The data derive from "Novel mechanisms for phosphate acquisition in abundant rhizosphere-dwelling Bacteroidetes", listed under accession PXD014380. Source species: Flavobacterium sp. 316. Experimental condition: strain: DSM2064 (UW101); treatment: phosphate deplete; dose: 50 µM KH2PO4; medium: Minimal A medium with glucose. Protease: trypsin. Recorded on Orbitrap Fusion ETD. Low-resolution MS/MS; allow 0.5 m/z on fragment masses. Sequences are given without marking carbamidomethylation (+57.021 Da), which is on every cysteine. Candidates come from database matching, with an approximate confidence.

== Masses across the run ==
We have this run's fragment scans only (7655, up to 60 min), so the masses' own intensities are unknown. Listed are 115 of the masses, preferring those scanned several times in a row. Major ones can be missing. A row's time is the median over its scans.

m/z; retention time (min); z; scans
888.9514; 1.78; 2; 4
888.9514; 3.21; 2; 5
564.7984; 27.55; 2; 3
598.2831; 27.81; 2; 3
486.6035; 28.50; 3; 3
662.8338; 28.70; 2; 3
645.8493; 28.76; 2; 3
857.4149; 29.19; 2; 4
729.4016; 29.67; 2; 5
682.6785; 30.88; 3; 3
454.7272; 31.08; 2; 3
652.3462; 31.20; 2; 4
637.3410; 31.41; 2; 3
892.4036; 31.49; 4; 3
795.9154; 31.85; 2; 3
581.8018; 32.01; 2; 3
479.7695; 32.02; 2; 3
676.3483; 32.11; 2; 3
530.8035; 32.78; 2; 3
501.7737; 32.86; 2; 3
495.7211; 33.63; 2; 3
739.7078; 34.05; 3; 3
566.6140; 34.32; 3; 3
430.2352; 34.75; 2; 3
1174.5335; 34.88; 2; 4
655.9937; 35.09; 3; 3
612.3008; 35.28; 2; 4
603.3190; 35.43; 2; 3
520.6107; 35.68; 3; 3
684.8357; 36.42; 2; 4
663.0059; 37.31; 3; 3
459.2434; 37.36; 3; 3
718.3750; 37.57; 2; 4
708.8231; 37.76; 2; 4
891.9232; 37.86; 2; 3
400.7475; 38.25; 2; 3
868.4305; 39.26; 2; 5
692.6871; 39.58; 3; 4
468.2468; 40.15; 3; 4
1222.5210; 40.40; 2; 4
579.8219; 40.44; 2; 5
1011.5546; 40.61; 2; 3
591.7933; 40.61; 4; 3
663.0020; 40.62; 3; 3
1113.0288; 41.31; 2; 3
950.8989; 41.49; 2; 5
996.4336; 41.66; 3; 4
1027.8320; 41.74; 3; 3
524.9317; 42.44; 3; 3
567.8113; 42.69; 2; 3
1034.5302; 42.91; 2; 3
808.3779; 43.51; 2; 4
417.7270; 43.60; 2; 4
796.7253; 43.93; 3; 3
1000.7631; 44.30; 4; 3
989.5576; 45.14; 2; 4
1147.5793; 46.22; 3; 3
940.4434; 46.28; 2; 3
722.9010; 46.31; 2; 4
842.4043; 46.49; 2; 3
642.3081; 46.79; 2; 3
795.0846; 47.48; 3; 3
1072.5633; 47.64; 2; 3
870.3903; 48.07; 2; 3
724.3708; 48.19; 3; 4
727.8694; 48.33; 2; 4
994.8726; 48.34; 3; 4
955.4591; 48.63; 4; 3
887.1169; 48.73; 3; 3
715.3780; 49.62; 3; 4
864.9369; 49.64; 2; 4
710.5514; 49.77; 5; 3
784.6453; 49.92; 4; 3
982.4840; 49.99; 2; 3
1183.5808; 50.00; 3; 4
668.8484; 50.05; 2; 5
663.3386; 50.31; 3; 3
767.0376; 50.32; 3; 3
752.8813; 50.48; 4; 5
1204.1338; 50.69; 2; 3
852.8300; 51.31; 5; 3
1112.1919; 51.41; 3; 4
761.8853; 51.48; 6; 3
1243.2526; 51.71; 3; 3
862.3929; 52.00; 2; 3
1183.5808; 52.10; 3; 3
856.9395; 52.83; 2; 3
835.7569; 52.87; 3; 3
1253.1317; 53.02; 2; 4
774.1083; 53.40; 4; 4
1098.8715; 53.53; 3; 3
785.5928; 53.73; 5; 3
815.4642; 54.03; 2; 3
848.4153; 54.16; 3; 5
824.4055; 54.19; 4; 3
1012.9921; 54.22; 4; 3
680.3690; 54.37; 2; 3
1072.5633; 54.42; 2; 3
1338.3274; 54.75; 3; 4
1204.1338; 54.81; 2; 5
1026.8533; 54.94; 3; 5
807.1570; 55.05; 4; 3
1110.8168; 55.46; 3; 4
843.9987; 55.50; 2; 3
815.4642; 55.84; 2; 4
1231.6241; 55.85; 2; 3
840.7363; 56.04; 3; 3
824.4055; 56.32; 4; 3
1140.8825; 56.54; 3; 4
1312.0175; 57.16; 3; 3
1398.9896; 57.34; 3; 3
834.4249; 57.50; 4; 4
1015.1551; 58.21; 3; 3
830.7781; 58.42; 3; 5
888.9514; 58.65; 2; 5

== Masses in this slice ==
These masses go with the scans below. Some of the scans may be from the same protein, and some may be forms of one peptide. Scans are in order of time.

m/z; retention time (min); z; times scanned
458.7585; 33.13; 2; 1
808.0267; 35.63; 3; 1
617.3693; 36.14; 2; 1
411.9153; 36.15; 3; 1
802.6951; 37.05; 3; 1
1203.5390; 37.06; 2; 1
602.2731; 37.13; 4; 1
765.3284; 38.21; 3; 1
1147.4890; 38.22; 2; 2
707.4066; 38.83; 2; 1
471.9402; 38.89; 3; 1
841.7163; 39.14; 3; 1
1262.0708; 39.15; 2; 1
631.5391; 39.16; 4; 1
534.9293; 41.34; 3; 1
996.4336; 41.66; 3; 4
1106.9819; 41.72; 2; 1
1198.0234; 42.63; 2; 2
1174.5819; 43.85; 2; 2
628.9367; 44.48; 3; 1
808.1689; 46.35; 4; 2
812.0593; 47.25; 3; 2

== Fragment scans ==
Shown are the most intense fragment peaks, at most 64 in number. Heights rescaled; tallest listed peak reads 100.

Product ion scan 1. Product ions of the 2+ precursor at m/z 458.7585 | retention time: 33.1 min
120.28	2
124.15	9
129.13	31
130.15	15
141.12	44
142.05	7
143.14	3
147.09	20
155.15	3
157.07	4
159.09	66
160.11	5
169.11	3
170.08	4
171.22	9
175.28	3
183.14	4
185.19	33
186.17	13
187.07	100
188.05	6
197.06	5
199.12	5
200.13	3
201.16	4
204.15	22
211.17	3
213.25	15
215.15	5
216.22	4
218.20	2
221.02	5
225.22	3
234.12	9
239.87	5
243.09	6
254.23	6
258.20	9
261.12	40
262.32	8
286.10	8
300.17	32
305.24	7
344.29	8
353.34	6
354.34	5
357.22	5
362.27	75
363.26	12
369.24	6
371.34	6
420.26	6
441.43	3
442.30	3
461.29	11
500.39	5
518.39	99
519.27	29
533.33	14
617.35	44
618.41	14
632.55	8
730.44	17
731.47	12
Possible identities:
#1 GELVGVTGGK 99%
Source protein: GldK (pkn1_2, A0A1G5KD68, Flavobacterium anhuiense)
Explained peaks: 147.09 (y1); 204.15 (y2); 261.12 (y3); 362.27 (y4); 461.29 (y5); 518.39 (y6); 617.35 (y7); 730.44 (y8); 187.07 (b2); 300.17 (b3); 129.13 (y1-H2O); 344.29 (y4-H2O); 169.11 (b2-H2O); 159.09 (a2); 363.26 (y4 13C); 519.27 (y6 13C); 618.41 (y7 13C)

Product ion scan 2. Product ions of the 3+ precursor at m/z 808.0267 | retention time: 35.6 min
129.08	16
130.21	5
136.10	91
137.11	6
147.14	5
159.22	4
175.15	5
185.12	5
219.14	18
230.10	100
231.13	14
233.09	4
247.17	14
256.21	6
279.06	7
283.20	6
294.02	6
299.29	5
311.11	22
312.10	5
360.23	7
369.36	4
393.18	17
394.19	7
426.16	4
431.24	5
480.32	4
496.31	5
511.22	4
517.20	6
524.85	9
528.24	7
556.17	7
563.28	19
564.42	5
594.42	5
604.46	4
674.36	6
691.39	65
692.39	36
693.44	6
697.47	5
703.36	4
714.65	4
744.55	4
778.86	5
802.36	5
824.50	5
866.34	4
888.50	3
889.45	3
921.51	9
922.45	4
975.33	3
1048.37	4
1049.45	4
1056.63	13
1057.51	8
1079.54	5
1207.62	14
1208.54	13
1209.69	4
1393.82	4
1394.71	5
Possible identities:
#1 YM[Oxidation]YDNYYSVGTKDDPYAGRK 99%
Source protein: GldK (pkn1_2, A0A1G5KD68, Flavobacterium anhuiense)
Explained peaks: 147.14 (y1); 360.23 (y3); 431.24 (y4); 594.42 (y5); 691.39 (y6); 921.51 (y8); 1049.45 (y9); 1207.62 (y11); 604.46 (y11^2); 1393.82 (y13); 697.47 (y13^2); 778.86 (y14^2); 1056.63 (y18^2); 311.11 (b2); 703.36 (b5); 129.08 (y1-H2O); 674.36 (y6-NH3); 283.20 (a2); 136.10 (Imm-Y); 692.39 (y6 13C); 922.45 (y8 13C)

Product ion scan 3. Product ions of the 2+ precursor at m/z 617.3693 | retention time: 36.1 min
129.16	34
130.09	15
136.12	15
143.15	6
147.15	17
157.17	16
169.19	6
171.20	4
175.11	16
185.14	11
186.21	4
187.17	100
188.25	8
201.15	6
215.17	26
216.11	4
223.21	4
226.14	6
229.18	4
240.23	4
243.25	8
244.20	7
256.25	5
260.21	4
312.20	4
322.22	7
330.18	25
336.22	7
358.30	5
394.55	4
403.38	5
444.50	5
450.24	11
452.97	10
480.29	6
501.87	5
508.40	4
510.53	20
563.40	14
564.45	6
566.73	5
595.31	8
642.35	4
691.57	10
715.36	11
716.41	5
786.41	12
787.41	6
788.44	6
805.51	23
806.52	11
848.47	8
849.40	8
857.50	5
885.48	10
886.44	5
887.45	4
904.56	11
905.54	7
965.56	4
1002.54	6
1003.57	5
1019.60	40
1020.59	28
Possible identities:
#1 TIDVNKLKFR 99%
Source protein: GldK (pkn1_2, A0A1G5KD68, Flavobacterium anhuiense)
Explained peaks: 175.11 (y1); 322.22 (y2); 450.24 (y3); 563.40 (y4); 691.57 (y5); 805.51 (y6); 403.38 (y6^2); 904.56 (y7); 452.97 (y7^2); 1019.60 (y8); 510.53 (y8^2); 215.17 (b2); 330.18 (b3); 157.17 (y1-H2O); 788.44 (y6-NH3); 1002.54 (y8-NH3); 312.20 (b3-H2O); 187.17 (a2); 564.45 (y4 13C); 806.52 (y6 13C); 905.54 (y7 13C); 1003.57 (y8-NH3 13C); 1020.59 (y8 13C)

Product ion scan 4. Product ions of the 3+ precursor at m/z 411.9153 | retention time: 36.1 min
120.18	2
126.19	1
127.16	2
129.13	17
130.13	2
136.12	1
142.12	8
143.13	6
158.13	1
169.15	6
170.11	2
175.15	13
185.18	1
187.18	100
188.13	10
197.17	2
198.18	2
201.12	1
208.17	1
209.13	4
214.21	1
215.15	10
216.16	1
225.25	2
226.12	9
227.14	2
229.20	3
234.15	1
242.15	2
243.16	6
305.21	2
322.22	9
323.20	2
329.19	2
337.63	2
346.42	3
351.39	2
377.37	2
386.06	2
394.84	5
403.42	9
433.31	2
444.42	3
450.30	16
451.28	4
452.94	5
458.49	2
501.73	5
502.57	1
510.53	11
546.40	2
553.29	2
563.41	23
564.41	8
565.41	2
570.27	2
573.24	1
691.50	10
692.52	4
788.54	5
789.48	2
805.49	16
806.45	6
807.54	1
The same neutral mass as scan 3, at another charge and at about the same time. Recurring here: scan 3's y2, y3, y4, y5, y6, y6^2, y7^2 and y8^2.
Possible identities:
#1 TIDVNKLKFR 99%
Source protein: GldK (pkn1_2, A0A1G5KD68, Flavobacterium anhuiense)
Explained peaks: 175.15 (y1); 322.22 (y2); 450.30 (y3); 226.12 (y3^2); 563.41 (y4); 691.50 (y5); 346.42 (y5^2); 805.49 (y6); 403.42 (y6^2); 452.94 (y7^2); 510.53 (y8^2); 215.15 (b2); 433.31 (y3-NH3); 546.40 (y4-NH3); 788.54 (y6-NH3); 187.18 (a2); 451.28 (y3 13C); 564.41 (y4 13C); 692.52 (y5 13C); 789.48 (y6-NH3 13C); 806.45 (y6 13C)

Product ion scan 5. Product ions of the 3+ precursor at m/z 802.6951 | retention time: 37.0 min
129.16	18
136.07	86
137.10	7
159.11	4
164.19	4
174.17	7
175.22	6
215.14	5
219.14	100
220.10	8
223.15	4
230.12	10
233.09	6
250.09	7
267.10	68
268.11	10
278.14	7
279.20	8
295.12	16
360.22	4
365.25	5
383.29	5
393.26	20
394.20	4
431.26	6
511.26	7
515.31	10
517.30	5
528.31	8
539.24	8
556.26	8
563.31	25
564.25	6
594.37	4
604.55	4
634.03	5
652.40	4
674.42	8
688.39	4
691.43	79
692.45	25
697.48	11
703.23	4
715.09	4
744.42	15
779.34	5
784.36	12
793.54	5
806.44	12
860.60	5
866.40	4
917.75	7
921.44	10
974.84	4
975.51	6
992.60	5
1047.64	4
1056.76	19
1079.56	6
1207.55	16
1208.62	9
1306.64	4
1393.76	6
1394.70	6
Relative to scan 2, this peptide measures about 15.99 Da lighter. Recurring here: scan 2's y5, y6, y8, y11, y11^2, y13, y13^2 and y18^2. Moved by the same mass: scan 2's b2 to 295.12.
Possible identities:
#1 YMYDNYYSVGTKDDPYAGRK 99%
Source protein: GldK (pkn1_2, A0A1G5KD68, Flavobacterium anhuiense)
Explained peaks: 360.22 (y3); 431.26 (y4); 594.37 (y5); 691.43 (y6); 806.44 (y7); 921.44 (y8); 1207.55 (y11); 604.55 (y11^2); 1306.64 (y12); 1393.76 (y13); 697.48 (y13^2); 860.60 (y15^2); 917.75 (y16^2); 1056.76 (y18^2); 295.12 (b2); 129.16 (y1-H2O); 674.42 (y6-NH3); 688.39 (y13-H2O^2); 267.10 (a2); 136.07 (Imm-Y); 692.45 (y6 13C); 1208.62 (y11 13C); 1394.70 (y13 13C)

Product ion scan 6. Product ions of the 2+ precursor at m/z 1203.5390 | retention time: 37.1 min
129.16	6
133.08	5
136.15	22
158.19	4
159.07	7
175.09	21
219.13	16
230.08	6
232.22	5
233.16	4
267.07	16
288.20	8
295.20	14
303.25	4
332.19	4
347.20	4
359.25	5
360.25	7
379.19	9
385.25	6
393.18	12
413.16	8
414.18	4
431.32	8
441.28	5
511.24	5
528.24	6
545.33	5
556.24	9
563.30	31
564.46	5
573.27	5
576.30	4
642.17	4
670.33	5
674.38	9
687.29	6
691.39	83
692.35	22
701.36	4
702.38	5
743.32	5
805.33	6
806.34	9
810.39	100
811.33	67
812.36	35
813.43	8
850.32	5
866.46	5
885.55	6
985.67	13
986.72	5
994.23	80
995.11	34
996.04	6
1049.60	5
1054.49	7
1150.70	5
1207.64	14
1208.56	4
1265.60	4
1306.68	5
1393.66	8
Same neutral mass as scan 5, in a different charge state and at about the same time. Shared peaks include that scan's b2, y3, y4, y6, y7, y11, y12 and y13.
Possible identities:
#1 YMYDNYYSVGTKDDPYAGRK 99%
Source protein: GldK (pkn1_2, A0A1G5KD68, Flavobacterium anhuiense)
Explained peaks: 303.25 (y2); 360.25 (y3); 431.32 (y4); 691.39 (y6); 806.34 (y7); 1049.60 (y9); 1150.70 (y10); 1207.64 (y11); 1306.68 (y12); 1393.66 (y13); 295.20 (b2); 573.27 (b4); 687.29 (b5); 850.32 (b6); 129.16 (y1-H2O); 576.30 (y5-H2O); 674.38 (y6-NH3); 670.33 (b5-NH3); 267.07 (a2); 545.33 (a4); 692.35 (y6 13C); 1208.56 (y11 13C)

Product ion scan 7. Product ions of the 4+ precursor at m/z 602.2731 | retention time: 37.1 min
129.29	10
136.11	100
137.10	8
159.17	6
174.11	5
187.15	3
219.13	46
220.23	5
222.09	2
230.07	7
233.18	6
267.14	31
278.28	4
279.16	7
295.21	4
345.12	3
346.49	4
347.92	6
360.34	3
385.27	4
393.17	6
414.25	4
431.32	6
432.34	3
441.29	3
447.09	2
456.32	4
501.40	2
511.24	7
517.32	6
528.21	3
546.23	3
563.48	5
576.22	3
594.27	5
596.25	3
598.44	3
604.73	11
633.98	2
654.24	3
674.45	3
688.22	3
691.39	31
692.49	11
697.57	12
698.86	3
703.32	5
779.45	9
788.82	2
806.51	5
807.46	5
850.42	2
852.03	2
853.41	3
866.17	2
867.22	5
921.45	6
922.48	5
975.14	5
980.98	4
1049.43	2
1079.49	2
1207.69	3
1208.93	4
The same neutral mass as scan 6, in a different charge state and at about the same time. Recurring here: scan 6's b2, b6, y3, y4, y6, y7, y9 and y11.
Possible identities:
#1 YMYDNYYSVGTKDDPYAGRK 99%
Source protein: GldK (pkn1_2, A0A1G5KD68, Flavobacterium anhuiense)
Explained peaks: 360.34 (y3); 431.32 (y4); 594.27 (y5); 691.39 (y6); 806.51 (y7); 921.45 (y8); 1049.43 (y9); 1207.69 (y11); 604.73 (y11^2); 697.57 (y13^2); 975.14 (y17^2); 295.21 (b2); 850.42 (b6); 129.29 (y1-H2O); 414.25 (y4-NH3); 267.14 (a2); 136.11 (Imm-Y); 692.49 (y6 13C)

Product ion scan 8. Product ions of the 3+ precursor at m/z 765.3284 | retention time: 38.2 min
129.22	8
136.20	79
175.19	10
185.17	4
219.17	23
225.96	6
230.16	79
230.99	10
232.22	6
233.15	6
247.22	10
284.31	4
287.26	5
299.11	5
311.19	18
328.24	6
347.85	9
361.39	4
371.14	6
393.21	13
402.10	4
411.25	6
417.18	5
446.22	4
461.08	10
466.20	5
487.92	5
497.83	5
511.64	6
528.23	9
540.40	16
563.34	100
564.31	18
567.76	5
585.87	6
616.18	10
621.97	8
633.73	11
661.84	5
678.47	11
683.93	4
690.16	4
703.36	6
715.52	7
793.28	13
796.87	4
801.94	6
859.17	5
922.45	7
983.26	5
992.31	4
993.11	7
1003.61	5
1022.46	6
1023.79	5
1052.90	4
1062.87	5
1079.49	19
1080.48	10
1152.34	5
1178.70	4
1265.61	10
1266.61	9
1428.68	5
Relative to scan 2, this peptide measures about 128.09 Da lighter. The peaks in common include scan 2's b2 and b5. Shifted by that mass, divided by the ion's charge: that scan's y5 to 466.20 (y4 here), y6 to 563.34 (y5 here), y8 to 793.28 (y7 here), y11 to 1079.49 (y10 here), y11^2 to 540.40 (y10^2 here).
Possible identities:
#1 YM[Oxidation]YDNYYSVGTKDDPYAGR 99%
Source protein: GldK (pkn1_2, A0A1G5KD68, Flavobacterium anhuiense)
Explained peaks: 175.19 (y1); 466.20 (y4); 563.34 (y5); 793.28 (y7); 1022.46 (y9); 1079.49 (y10); 540.40 (y10^2); 1178.70 (y11); 1265.61 (y12); 633.73 (y12^2); 1428.68 (y13); 796.87 (y14^2); 311.19 (b2); 703.36 (b5); 446.22 (a3); 678.47 (y6 or b11-H2O^2); 136.20 (Imm-Y); 564.31 (y5 13C); 1080.48 (y10 13C); 1266.61 (y12 13C)

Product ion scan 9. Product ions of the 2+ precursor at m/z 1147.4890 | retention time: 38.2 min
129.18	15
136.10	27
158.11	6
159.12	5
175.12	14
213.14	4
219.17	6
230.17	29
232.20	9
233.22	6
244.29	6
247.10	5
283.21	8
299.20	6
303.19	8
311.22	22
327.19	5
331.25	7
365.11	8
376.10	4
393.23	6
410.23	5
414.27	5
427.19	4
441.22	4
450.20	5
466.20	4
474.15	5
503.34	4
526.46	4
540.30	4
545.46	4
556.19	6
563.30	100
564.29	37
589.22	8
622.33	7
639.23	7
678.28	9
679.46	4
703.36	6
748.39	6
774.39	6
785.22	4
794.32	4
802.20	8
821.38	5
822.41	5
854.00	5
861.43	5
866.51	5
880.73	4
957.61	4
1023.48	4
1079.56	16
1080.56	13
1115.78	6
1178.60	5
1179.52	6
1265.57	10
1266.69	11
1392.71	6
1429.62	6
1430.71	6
Same neutral mass as scan 8, at another charge and at about the same time. Shared peaks include scan 8's b5, y1, y4, y5, y10, y10^2, y11 and y12.
Possible identities:
#1 YM[Oxidation]YDNYYSVGTKDDPYAGR 99%
Source protein: GldK (pkn1_2, A0A1G5KD68, Flavobacterium anhuiense)
Explained peaks: 175.12 (y1); 232.20 (y2); 303.19 (y3); 466.20 (y4); 563.30 (y5); 678.28 (y6); 1079.56 (y10); 540.30 (y10^2); 1178.60 (y11); 1265.57 (y12); 311.22 (b2); 474.15 (b3); 589.22 (b4); 703.36 (b5); 158.11 (y1-NH3); 283.21 (a2); 564.29 (y5 13C); 679.46 (y6 13C); 1080.56 (y10 13C)

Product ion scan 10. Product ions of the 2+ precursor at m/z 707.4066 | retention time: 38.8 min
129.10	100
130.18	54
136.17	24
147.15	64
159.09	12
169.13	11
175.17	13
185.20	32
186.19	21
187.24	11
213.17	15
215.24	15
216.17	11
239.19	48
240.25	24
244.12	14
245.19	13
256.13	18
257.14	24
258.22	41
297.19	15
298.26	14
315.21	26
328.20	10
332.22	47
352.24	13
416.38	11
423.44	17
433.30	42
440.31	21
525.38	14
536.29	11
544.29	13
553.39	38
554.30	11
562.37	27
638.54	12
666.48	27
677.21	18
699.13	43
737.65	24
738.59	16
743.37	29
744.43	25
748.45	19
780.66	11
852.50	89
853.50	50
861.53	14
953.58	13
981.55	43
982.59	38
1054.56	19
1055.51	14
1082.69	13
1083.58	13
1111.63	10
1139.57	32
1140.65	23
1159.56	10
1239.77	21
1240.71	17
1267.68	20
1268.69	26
Possible identities:
#1 VRLAILADETGQK 99%
Source protein: GldK (pkn1_2, A0A1G5KD68, Flavobacterium anhuiense)
Explained peaks: 147.15 (y1); 332.22 (y3); 433.30 (y4); 562.37 (y5); 677.21 (y6); 748.45 (y7); 861.53 (y8); 256.13 (b2); 440.31 (b4); 553.39 (b5); 666.48 (b6); 737.65 (b7); 852.50 (b8); 981.55 (b9); 1082.69 (b10); 1139.57 (b11); 1267.68 (b12); 129.10 (y1-H2O); 257.14 (y2-H2O); 315.21 (y3-NH3); 544.29 (y5-H2O); 239.19 (b2-NH3); 352.24 (b3-NH3); 536.29 (b5-NH3); 525.38 (a5); 638.54 (a6); 953.58 (a9); 1111.63 (a11); 1239.77 (a12); 554.30 (b5 13C); 853.50 (b8 13C)

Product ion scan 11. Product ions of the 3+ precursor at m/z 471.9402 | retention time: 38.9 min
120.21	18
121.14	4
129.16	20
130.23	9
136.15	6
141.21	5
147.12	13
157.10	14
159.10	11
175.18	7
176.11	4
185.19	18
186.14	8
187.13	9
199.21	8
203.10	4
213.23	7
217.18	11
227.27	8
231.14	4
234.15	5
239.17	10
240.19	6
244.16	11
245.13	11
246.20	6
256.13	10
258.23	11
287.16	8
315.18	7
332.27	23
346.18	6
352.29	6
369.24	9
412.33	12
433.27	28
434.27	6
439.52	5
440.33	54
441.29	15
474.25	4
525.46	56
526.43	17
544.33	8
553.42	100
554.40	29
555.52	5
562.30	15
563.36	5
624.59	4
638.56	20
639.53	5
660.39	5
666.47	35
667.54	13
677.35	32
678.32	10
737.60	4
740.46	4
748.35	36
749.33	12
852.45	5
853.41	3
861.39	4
Same neutral mass as scan 10, at another charge and at about the same time. The peaks in common include scan 10's b8, y1, y3, y4, y5, y6, y7 and y8.
Possible identities:
#1 VRLAILADETGQK 99%
Source protein: GldK (pkn1_2, A0A1G5KD68, Flavobacterium anhuiense)
Explained peaks: 147.12 (y1); 332.27 (y3); 433.27 (y4); 217.18 (y4^2); 562.30 (y5); 677.35 (y6); 748.35 (y7); 861.39 (y8); 256.13 (b2); 185.19 (b3^2); 440.33 (b4); 553.42 (b5); 666.47 (b6); 737.60 (b7); 852.45 (b8); 258.23 (y2-NH3); 315.18 (y3-NH3); 544.33 (y5-H2O); 239.17 (b2-NH3); 352.29 (b3-NH3); 412.33 (a4); 525.46 (a5); 369.24 (b3 or b7^2); 434.27 (y4 13C); 441.29 (b4 13C); 554.40 (b5 13C); 563.36 (y5 13C); 667.54 (b6 13C); 678.32 (y6 13C); 749.33 (y7 13C); 853.41 (b8 13C)

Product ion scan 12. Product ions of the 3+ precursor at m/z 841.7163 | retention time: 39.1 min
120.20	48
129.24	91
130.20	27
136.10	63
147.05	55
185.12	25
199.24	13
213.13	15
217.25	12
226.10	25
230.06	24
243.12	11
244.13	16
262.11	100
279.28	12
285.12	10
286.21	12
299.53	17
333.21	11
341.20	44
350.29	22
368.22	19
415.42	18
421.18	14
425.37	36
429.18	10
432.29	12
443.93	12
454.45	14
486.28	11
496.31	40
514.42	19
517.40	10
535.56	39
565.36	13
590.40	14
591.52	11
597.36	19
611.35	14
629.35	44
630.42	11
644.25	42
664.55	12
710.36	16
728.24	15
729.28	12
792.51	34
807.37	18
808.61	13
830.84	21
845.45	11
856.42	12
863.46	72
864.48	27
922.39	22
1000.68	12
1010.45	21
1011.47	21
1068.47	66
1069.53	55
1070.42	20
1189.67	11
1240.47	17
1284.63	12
Possible identities:
#1 KGGSIADYAFNDSDPEKMTAYDK 99%
Source protein: GldK (pkn1_2, A0A1G5KD68, Flavobacterium anhuiense)
Explained peaks: 147.05 (y1); 262.11 (y2); 425.37 (y3); 496.31 (y4); 597.36 (y5); 728.24 (y6); 856.42 (y7); 1284.63 (y11); 830.84 (y14^2); 243.12 (b3); 514.42 (b6); 629.35 (b7); 792.51 (b8); 863.46 (b9); 432.29 (b9^2); 1010.45 (b10); 129.24 (y1-H2O); 244.13 (y2-H2O); 710.36 (y6-H2O); 226.10 (b3-NH3); 845.45 (b9-H2O); 486.28 (a6); 213.13 (y3^2 or b5-H2O^2); 429.18 (y11^3 or y7^2); 611.35 (b7-H2O or b12-H2O^2); 120.20 (Imm-F); 136.10 (Imm-Y); 630.42 (b7 13C); 864.48 (b9 13C)

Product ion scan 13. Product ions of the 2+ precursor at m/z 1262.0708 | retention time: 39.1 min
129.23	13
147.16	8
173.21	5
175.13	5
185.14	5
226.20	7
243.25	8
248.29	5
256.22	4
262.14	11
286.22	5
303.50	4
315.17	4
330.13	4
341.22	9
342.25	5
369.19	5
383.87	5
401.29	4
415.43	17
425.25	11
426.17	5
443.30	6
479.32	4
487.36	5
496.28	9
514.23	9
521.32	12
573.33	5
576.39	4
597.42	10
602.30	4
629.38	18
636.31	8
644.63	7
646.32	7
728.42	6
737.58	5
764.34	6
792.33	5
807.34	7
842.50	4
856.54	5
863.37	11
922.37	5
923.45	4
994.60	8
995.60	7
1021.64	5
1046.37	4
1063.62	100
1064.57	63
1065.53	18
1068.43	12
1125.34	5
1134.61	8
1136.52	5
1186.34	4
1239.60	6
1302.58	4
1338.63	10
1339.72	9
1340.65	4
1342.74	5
The same neutral mass as scan 12, at another charge and at about the same time. Recurring here: that scan's b8, b9, y1, y2, y4, y5, y6 and y7.
Possible identities:
#1 KGGSIADYAFNDSDPEKMTAYDK 99%
Source protein: GldK (pkn1_2, A0A1G5KD68, Flavobacterium anhuiense)
Explained peaks: 147.16 (y1); 262.14 (y2); 496.28 (y4); 597.42 (y5); 728.42 (y6); 856.54 (y7); 243.25 (b3); 330.13 (b4); 443.30 (b5); 514.23 (b6); 629.38 (b7); 792.33 (b8); 863.37 (b9); 1239.60 (b12); 129.23 (y1-H2O); 479.32 (y4-NH3); 226.20 (b3-NH3); 415.43 (a5); 425.25 (y3 or b5-H2O)

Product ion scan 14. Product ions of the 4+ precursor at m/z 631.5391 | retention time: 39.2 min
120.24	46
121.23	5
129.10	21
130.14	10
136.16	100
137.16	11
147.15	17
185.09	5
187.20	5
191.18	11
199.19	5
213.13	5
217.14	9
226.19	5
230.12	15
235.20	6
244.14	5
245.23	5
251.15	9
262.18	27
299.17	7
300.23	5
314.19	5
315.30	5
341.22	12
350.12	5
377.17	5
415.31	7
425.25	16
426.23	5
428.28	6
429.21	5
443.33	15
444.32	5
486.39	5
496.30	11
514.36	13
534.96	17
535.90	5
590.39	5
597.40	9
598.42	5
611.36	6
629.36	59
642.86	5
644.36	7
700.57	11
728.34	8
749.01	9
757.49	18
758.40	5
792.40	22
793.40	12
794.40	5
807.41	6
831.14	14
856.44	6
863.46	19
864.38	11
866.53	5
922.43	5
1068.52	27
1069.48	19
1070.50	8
Same neutral mass as scan 12, in a different charge state and at about the same time. Shared peaks include scan 12's y1, y2, y3, y4, y5, y6, y7 and y14^2.
Possible identities:
#1 KGGSIADYAFNDSDPEKMTAYDK 99%
Source protein: GldK (pkn1_2, A0A1G5KD68, Flavobacterium anhuiense)
Explained peaks: 147.15 (y1); 262.18 (y2); 425.25 (y3); 496.30 (y4); 597.40 (y5); 299.17 (y5^2); 728.34 (y6); 856.44 (y7); 642.86 (y11^2); 757.49 (y13^2); 831.14 (y14^2); 866.53 (y15^2); 443.33 (b5); 514.36 (b6); 629.36 (b7); 792.40 (b8); 863.46 (b9); 129.10 (y1-H2O); 244.14 (y2-H2O); 226.19 (b3-NH3); 415.31 (a5); 700.57 (y12^2 or b20^3); 120.24 (Imm-F); 136.16 (Imm-Y); 444.32 (b5 13C); 793.40 (b8 13C); 864.38 (b9 13C)

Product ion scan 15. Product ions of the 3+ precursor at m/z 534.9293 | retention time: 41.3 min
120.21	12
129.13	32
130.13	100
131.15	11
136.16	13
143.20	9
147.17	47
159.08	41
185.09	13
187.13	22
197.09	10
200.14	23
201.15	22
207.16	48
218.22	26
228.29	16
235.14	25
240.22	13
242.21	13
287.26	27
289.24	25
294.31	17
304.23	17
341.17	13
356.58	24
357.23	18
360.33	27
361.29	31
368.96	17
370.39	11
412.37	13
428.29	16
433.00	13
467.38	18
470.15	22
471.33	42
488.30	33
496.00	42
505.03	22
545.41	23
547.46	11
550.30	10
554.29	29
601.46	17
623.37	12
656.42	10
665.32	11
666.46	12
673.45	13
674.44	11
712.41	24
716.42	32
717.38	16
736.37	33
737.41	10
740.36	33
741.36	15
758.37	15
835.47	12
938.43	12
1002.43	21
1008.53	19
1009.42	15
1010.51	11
Possible identities:
#1 FRYSWM[Oxidation]DIQAAAK 99%
Source protein: GldK (pkn1_2, A0A1G5KD68, Flavobacterium anhuiense)
Explained peaks: 147.17 (y1); 218.22 (y2); 289.24 (y3); 360.33 (y4); 488.30 (y5); 601.46 (y6); 716.42 (y7); 304.23 (b2); 467.38 (b3); 554.29 (b4); 740.36 (b5); 1002.43 (b7); 129.13 (y1-H2O); 130.13 (y1-NH3); 200.14 (y2-H2O); 471.33 (y5-NH3); 712.41 (a5); 120.21 (Imm-F); 136.16 (Imm-Y); 159.08 (Imm-W); 717.38 (y7 13C); 741.36 (b5 13C)

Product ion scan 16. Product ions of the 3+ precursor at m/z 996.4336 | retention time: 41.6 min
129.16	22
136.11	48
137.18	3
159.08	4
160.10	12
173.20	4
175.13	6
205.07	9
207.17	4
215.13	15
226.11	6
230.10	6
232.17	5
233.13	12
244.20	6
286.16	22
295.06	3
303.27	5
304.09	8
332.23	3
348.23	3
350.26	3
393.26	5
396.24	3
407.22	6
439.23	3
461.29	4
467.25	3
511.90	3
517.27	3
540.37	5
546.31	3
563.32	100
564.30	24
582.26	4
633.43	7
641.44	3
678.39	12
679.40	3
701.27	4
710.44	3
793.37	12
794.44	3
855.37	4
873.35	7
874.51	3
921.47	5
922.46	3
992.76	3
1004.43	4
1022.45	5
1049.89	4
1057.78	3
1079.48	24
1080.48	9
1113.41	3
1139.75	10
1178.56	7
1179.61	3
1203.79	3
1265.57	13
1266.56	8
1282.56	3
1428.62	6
Against scan 9, this peptide measures about 693.32 Da heavier. Recurring here: scan 9's y2, y3, y5, y6, y10, y10^2, y11 and y12. Moved by the same mass: scan 9's b4 to 1282.56 (b10 here).
Possible identities:
#1 MTAYDKYMYDNYYSVGTKDDPYAGR 99%
Source protein: GldK (pkn1_2, A0A1G5KD68, Flavobacterium anhuiense)
Explained peaks: 175.13 (y1); 232.17 (y2); 303.27 (y3); 563.32 (y5); 678.39 (y6); 793.37 (y7); 921.47 (y8); 461.29 (y8^2); 1022.45 (y9); 511.90 (y9^2); 1079.48 (y10); 540.37 (y10^2); 1178.56 (y11); 1265.57 (y12); 633.43 (y12^2); 1139.75 (y19^2); 233.13 (b2); 304.09 (b3); 467.25 (b4); 582.26 (b5); 710.44 (b6); 873.35 (b7); 1282.56 (b10); 546.31 (y5-NH3); 855.37 (b7-H2O); 205.07 (a2); 439.23 (a4); 215.13 (y2-NH3 or b2-H2O); 286.16 (y3-NH3 or b3-H2O); 136.11 (Imm-Y); 564.30 (y5 13C); 679.40 (y6 13C); 794.44 (y7 13C); 874.51 (b7 13C); 922.46 (y8 13C); 1080.48 (y10 13C); 1179.61 (y11 13C); 1266.56 (y12 13C)

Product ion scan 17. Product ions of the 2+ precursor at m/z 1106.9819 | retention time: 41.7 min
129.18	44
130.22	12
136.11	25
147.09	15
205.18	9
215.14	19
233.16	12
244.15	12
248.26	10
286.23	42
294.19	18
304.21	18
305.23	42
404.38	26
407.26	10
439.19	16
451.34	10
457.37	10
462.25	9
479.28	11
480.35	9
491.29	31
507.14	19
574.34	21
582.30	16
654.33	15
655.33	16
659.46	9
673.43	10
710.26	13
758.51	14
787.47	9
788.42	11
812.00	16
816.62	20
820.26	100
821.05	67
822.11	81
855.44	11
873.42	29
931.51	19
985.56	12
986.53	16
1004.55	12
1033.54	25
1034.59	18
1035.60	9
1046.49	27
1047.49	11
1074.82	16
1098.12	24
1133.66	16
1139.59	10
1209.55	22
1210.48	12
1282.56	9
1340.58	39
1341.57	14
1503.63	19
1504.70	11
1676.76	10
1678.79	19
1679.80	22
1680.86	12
Relative to scan 16, this peptide measures about 774.33 Da lighter. Shared peaks include that scan's b2, b3, b5, b6, b7 and b10. Moved by the same mass: scan 16's y8 to 147.09 (y1 here), y9 to 248.26 (y2 here), y10 to 305.23 (y3 here), y11 to 404.38 (y4 here), y12 to 491.29 (y5 here).
Possible identities:
#1 MTAYDKYMYDNYYSVGTK 99%
Source protein: GldK (pkn1_2, A0A1G5KD68, Flavobacterium anhuiense)
Explained peaks: 147.09 (y1); 248.26 (y2); 305.23 (y3); 404.38 (y4); 491.29 (y5); 654.33 (y6); 931.51 (y8); 1046.49 (y9); 1209.55 (y10); 1340.58 (y11); 1503.63 (y12); 816.62 (y13^2); 233.16 (b2); 304.21 (b3); 582.30 (b5); 710.26 (b6); 873.42 (b7); 1004.55 (b8); 1282.56 (b10); 129.18 (y1-H2O); 215.14 (b2-H2O); 286.23 (b3-H2O); 855.44 (b7-H2O); 986.53 (b8-H2O); 205.18 (a2); 439.19 (a4); 1098.12 (p-H2O^2); 136.11 (Imm-Y); 1047.49 (y9 13C); 1210.48 (y10 13C); 1341.57 (y11 13C); 1504.70 (y12 13C)

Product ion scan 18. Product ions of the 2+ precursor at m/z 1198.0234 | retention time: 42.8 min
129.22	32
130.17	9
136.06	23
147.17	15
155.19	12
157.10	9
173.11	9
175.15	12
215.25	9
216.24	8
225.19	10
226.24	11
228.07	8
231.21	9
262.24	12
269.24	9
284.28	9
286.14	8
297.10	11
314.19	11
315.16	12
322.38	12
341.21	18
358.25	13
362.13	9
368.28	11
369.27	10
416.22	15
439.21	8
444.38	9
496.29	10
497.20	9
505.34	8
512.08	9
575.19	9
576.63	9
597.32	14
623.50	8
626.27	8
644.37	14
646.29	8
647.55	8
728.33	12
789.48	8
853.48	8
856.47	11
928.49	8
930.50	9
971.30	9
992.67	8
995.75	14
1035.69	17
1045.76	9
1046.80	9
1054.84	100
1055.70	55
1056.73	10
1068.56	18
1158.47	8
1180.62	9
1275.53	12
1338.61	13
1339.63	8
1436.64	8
Compared with scan 13, this peptide measures about 128.09 Da lighter. Recurring here: scan 13's y1, y2, y4, y5, y6 and y7. Moved by the same mass: that scan's b5 to 315.16 (b4 here).
Possible identities:
#1 GGSIADYAFNDSDPEKMTAYDK 90%
Source protein: GldK (pkn1_2, A0A1G5KD68, Flavobacterium anhuiense)
Explained peaks: 147.17 (y1); 262.24 (y2); 496.29 (y4); 597.32 (y5); 728.33 (y6); 856.47 (y7); 315.16 (b4); 129.22 (y1-H2O); 297.10 (b4-H2O); 368.28 (b5-H2O); 646.29 (b7-H2O); 358.25 (a5); 1180.62 (b12-H2O or y10-NH3); 136.06 (Imm-Y)

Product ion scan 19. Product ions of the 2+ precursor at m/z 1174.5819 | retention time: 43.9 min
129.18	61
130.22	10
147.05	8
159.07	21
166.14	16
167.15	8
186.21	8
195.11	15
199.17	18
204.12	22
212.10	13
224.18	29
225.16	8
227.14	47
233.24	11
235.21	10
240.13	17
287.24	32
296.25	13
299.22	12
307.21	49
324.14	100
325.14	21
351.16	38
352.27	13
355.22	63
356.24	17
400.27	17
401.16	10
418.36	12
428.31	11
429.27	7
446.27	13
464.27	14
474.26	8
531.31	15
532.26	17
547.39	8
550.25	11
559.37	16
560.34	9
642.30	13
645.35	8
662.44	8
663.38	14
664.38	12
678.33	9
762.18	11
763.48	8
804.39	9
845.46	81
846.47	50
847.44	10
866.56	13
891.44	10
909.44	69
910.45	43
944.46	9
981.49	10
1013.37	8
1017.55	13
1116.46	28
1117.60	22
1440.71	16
Possible identities:
#1 WHPEKPYGMTLVPGGSFIM[Oxidation]GK 90%
Source protein: GldK (pkn1_2, A0A1G5KD68, Flavobacterium anhuiense)
Explained peaks: 147.05 (y1); 204.12 (y2); 351.16 (y3); 464.27 (y4); 909.44 (y9); 324.14 (b2); 550.25 (b4); 678.33 (b5); 129.18 (y1-H2O); 186.21 (y2-H2O); 446.27 (y4-H2O); 532.26 (b4-H2O); 296.25 (a2); 910.45 (y9 13C)

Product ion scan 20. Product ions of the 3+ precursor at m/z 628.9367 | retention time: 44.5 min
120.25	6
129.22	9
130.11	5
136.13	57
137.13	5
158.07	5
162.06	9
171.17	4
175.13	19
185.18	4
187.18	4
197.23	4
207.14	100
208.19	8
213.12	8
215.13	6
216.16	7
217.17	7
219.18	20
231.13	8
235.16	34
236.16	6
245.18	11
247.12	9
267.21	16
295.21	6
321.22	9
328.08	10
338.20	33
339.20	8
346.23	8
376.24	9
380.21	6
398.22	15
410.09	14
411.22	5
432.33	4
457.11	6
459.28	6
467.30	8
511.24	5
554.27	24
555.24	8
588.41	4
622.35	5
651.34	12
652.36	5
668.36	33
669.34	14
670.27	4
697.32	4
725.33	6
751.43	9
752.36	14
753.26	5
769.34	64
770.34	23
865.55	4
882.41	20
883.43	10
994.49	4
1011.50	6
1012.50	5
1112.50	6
Possible identities:
#1 SFYMDETEITNSEYR 99%
Source protein: GldK (pkn1_2, A0A1G5KD68, Flavobacterium anhuiense)
Explained peaks: 175.13 (y1); 338.20 (y2); 467.30 (y3); 554.27 (y4); 668.36 (y5); 769.34 (y6); 882.41 (y7); 1011.50 (y8); 1112.50 (y9); 235.16 (b2); 398.22 (b3); 158.07 (y1-NH3); 321.22 (y2-NH3); 651.34 (y5-NH3); 751.43 (y6-H2O); 752.36 (y6-NH3); 994.49 (y8-NH3); 380.21 (b3-H2O); 511.24 (b4-H2O); 207.14 (a2); 136.13 (Imm-Y); 555.24 (y4 13C); 652.36 (y5-NH3 13C); 669.34 (y5 13C); 753.26 (y6-NH3 13C); 770.34 (y6 13C); 883.43 (y7 13C); 1012.50 (y8 13C)

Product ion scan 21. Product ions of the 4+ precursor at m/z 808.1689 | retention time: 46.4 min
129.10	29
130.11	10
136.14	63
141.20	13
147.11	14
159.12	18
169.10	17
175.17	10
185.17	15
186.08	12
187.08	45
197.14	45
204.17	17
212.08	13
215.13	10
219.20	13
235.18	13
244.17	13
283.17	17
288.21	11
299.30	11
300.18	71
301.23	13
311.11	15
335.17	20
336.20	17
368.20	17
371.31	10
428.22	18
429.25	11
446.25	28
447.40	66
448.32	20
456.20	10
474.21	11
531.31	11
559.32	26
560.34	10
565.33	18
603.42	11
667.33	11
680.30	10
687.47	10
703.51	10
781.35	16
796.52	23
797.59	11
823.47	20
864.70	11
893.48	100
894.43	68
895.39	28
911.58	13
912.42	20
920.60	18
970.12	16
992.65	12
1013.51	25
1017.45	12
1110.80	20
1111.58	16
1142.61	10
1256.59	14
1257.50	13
Relative to scan 1, this peptide measures about 2313.14 Da heavier. Recurring here: that scan's b2, b3, y1 and y2.
Possible identities:
#1 GELVGVTGGKWHPEKPYGMTLVPGGSFIMGK 90%
Source protein: GldK (pkn1_2, A0A1G5KD68, Flavobacterium anhuiense)
Explained peaks: 147.11 (y1); 204.17 (y2); 335.17 (y3); 448.32 (y4); 796.52 (y8); 893.48 (y9); 447.40 (y9^2); 992.65 (y10); 187.08 (b2); 300.18 (b3); 456.20 (b5); 129.10 (y1-H2O); 169.10 (b2-H2O); 1110.80 (b21-H2O^2); 136.14 (Imm-Y); 159.12 (Imm-W); 797.59 (y8 13C); 894.43 (y9 13C)

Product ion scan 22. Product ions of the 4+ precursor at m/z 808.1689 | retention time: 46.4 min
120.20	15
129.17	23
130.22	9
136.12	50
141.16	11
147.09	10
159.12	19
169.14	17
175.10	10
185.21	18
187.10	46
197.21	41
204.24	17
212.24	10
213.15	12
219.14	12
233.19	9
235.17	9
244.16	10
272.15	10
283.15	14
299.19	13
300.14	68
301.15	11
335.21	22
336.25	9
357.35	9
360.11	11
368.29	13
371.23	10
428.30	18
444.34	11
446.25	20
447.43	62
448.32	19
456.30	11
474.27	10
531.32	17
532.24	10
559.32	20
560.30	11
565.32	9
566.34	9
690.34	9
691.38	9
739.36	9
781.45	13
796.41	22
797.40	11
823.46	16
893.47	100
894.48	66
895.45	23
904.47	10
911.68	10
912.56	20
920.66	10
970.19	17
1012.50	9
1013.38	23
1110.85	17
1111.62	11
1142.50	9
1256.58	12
Same precursor as scan 21 and at about the same time. Shared peaks include scan 21's b5, y1, y2, y3, y4, y8, y9 and y9^2.
Possible identities:
#1 GELVGVTGGKWHPEKPYGMTLVPGGSFIMGK 90%
Source protein: GldK (pkn1_2, A0A1G5KD68, Flavobacterium anhuiense)
Explained peaks: 147.09 (y1); 204.24 (y2); 335.21 (y3); 448.32 (y4); 739.36 (y7); 796.41 (y8); 893.47 (y9); 447.43 (y9^2); 187.10 (b2); 300.14 (b3); 456.30 (b5); 1012.50 (b19^2); 129.17 (y1-H2O); 169.14 (b2-H2O); 272.15 (a3); 371.23 (a4); 428.30 (a5); 120.20 (Imm-F); 136.12 (Imm-Y); 159.12 (Imm-W); 797.40 (y8 13C); 894.48 (y9 13C)

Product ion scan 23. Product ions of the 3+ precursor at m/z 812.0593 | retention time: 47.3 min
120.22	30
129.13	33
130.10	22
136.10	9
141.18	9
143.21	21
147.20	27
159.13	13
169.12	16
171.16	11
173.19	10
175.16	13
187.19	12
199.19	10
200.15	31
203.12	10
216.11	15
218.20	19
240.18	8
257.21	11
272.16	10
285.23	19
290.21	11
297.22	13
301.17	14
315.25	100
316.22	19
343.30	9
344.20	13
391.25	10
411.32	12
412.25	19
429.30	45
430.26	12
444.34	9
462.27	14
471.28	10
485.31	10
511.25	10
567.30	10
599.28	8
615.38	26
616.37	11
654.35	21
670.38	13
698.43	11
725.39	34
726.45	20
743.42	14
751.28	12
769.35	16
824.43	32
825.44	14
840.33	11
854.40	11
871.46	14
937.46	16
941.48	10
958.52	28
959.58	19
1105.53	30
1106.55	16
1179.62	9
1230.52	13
Possible identities:
#1 AAGLADQ[Deamidated]GVATSADVFSQQWNPAK picked at isotope +1 80%
#2 AAGLADQGVATSADVFSQQWNPAK picked at isotope +2 10%
Source protein: Type IX secretion system protein PorV domain-containing protein (BB050_01061, A0AAC9D017, Flavobacterium anhuiense)
Explained peaks under the best match: 147.20 (y1); 218.20 (y2); 315.25 (y3); 429.30 (y4); 615.38 (y5); 743.42 (y6); 871.46 (y7); 958.52 (y8); 1105.53 (y9); 143.21 (b2); 200.15 (b3); 129.13 (y1-H2O); 297.22 (y3-H2O); 411.32 (y4-H2O); 412.25 (y4-NH3); 725.39 (y6-H2O); 941.48 (y8-NH3); 285.23 (a4); 471.28 (a6); 120.22 (Imm-F); 159.13 (Imm-W); 430.26 (y4 13C); 616.37 (y5 13C); 959.58 (y8 13C); 1106.55 (y9 13C)

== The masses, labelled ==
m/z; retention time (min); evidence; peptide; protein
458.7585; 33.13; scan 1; GELVGVTGGK; GldK (A0A1G5KD68)
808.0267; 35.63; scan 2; YM[Oxidation]YDNYYSVGTKDDPYAGRK; GldK (A0A1G5KD68)
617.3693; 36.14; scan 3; TIDVNKLKFR; GldK (A0A1G5KD68)
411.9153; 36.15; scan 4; TIDVNKLKFR; GldK (A0A1G5KD68)
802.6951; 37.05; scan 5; YMYDNYYSVGTKDDPYAGRK; GldK (A0A1G5KD68)
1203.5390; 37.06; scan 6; YMYDNYYSVGTKDDPYAGRK; GldK (A0A1G5KD68)
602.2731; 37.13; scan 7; YMYDNYYSVGTKDDPYAGRK; GldK (A0A1G5KD68)
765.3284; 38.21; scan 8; YM[Oxidation]YDNYYSVGTKDDPYAGR; GldK (A0A1G5KD68)
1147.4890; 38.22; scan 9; YM[Oxidation]YDNYYSVGTKDDPYAGR; GldK (A0A1G5KD68)
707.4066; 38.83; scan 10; VRLAILADETGQK; GldK (A0A1G5KD68)
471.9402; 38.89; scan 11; VRLAILADETGQK; GldK (A0A1G5KD68)
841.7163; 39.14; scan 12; KGGSIADYAFNDSDPEKMTAYDK; GldK (A0A1G5KD68)
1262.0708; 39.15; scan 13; KGGSIADYAFNDSDPEKMTAYDK; GldK (A0A1G5KD68)
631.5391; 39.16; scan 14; KGGSIADYAFNDSDPEKMTAYDK; GldK (A0A1G5KD68)
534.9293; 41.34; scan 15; FRYSWM[Oxidation]DIQAAAK; GldK (A0A1G5KD68)
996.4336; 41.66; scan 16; MTAYDKYMYDNYYSVGTKDDPYAGR; GldK (A0A1G5KD68)
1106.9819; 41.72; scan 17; MTAYDKYMYDNYYSVGTK; GldK (A0A1G5KD68)
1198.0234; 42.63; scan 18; GGSIADYAFNDSDPEKMTAYDK; GldK (A0A1G5KD68)
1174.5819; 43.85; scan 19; WHPEKPYGMTLVPGGSFIM[Oxidation]GK; GldK (A0A1G5KD68)
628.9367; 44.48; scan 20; SFYMDETEITNSEYR; GldK (A0A1G5KD68)
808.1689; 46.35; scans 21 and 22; GELVGVTGGKWHPEKPYGMTLVPGGSFIMGK; GldK (A0A1G5KD68)
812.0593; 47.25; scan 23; AAGLADQ[Deamidated]GVATSADVFSQQWNPAK picked at isotope +1 (uncertain); Type IX secretion system protein PorV domain-containing protein (A0AAC9D017)

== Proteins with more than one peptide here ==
- Scans 1, 2, 3, 4, 5, 6, 7, 8, 9, 10, 11, 12, 13, 14, 15, 16, 17, 18, 19, 20, 21 and 22: 13 peptides of GldK (pkn1_2, A0A1G5KD68, Flavobacterium anhuiense). These scans cover residues 24-54, 74-88, 101-113, 121-163 and 202-222 of its 464 residues.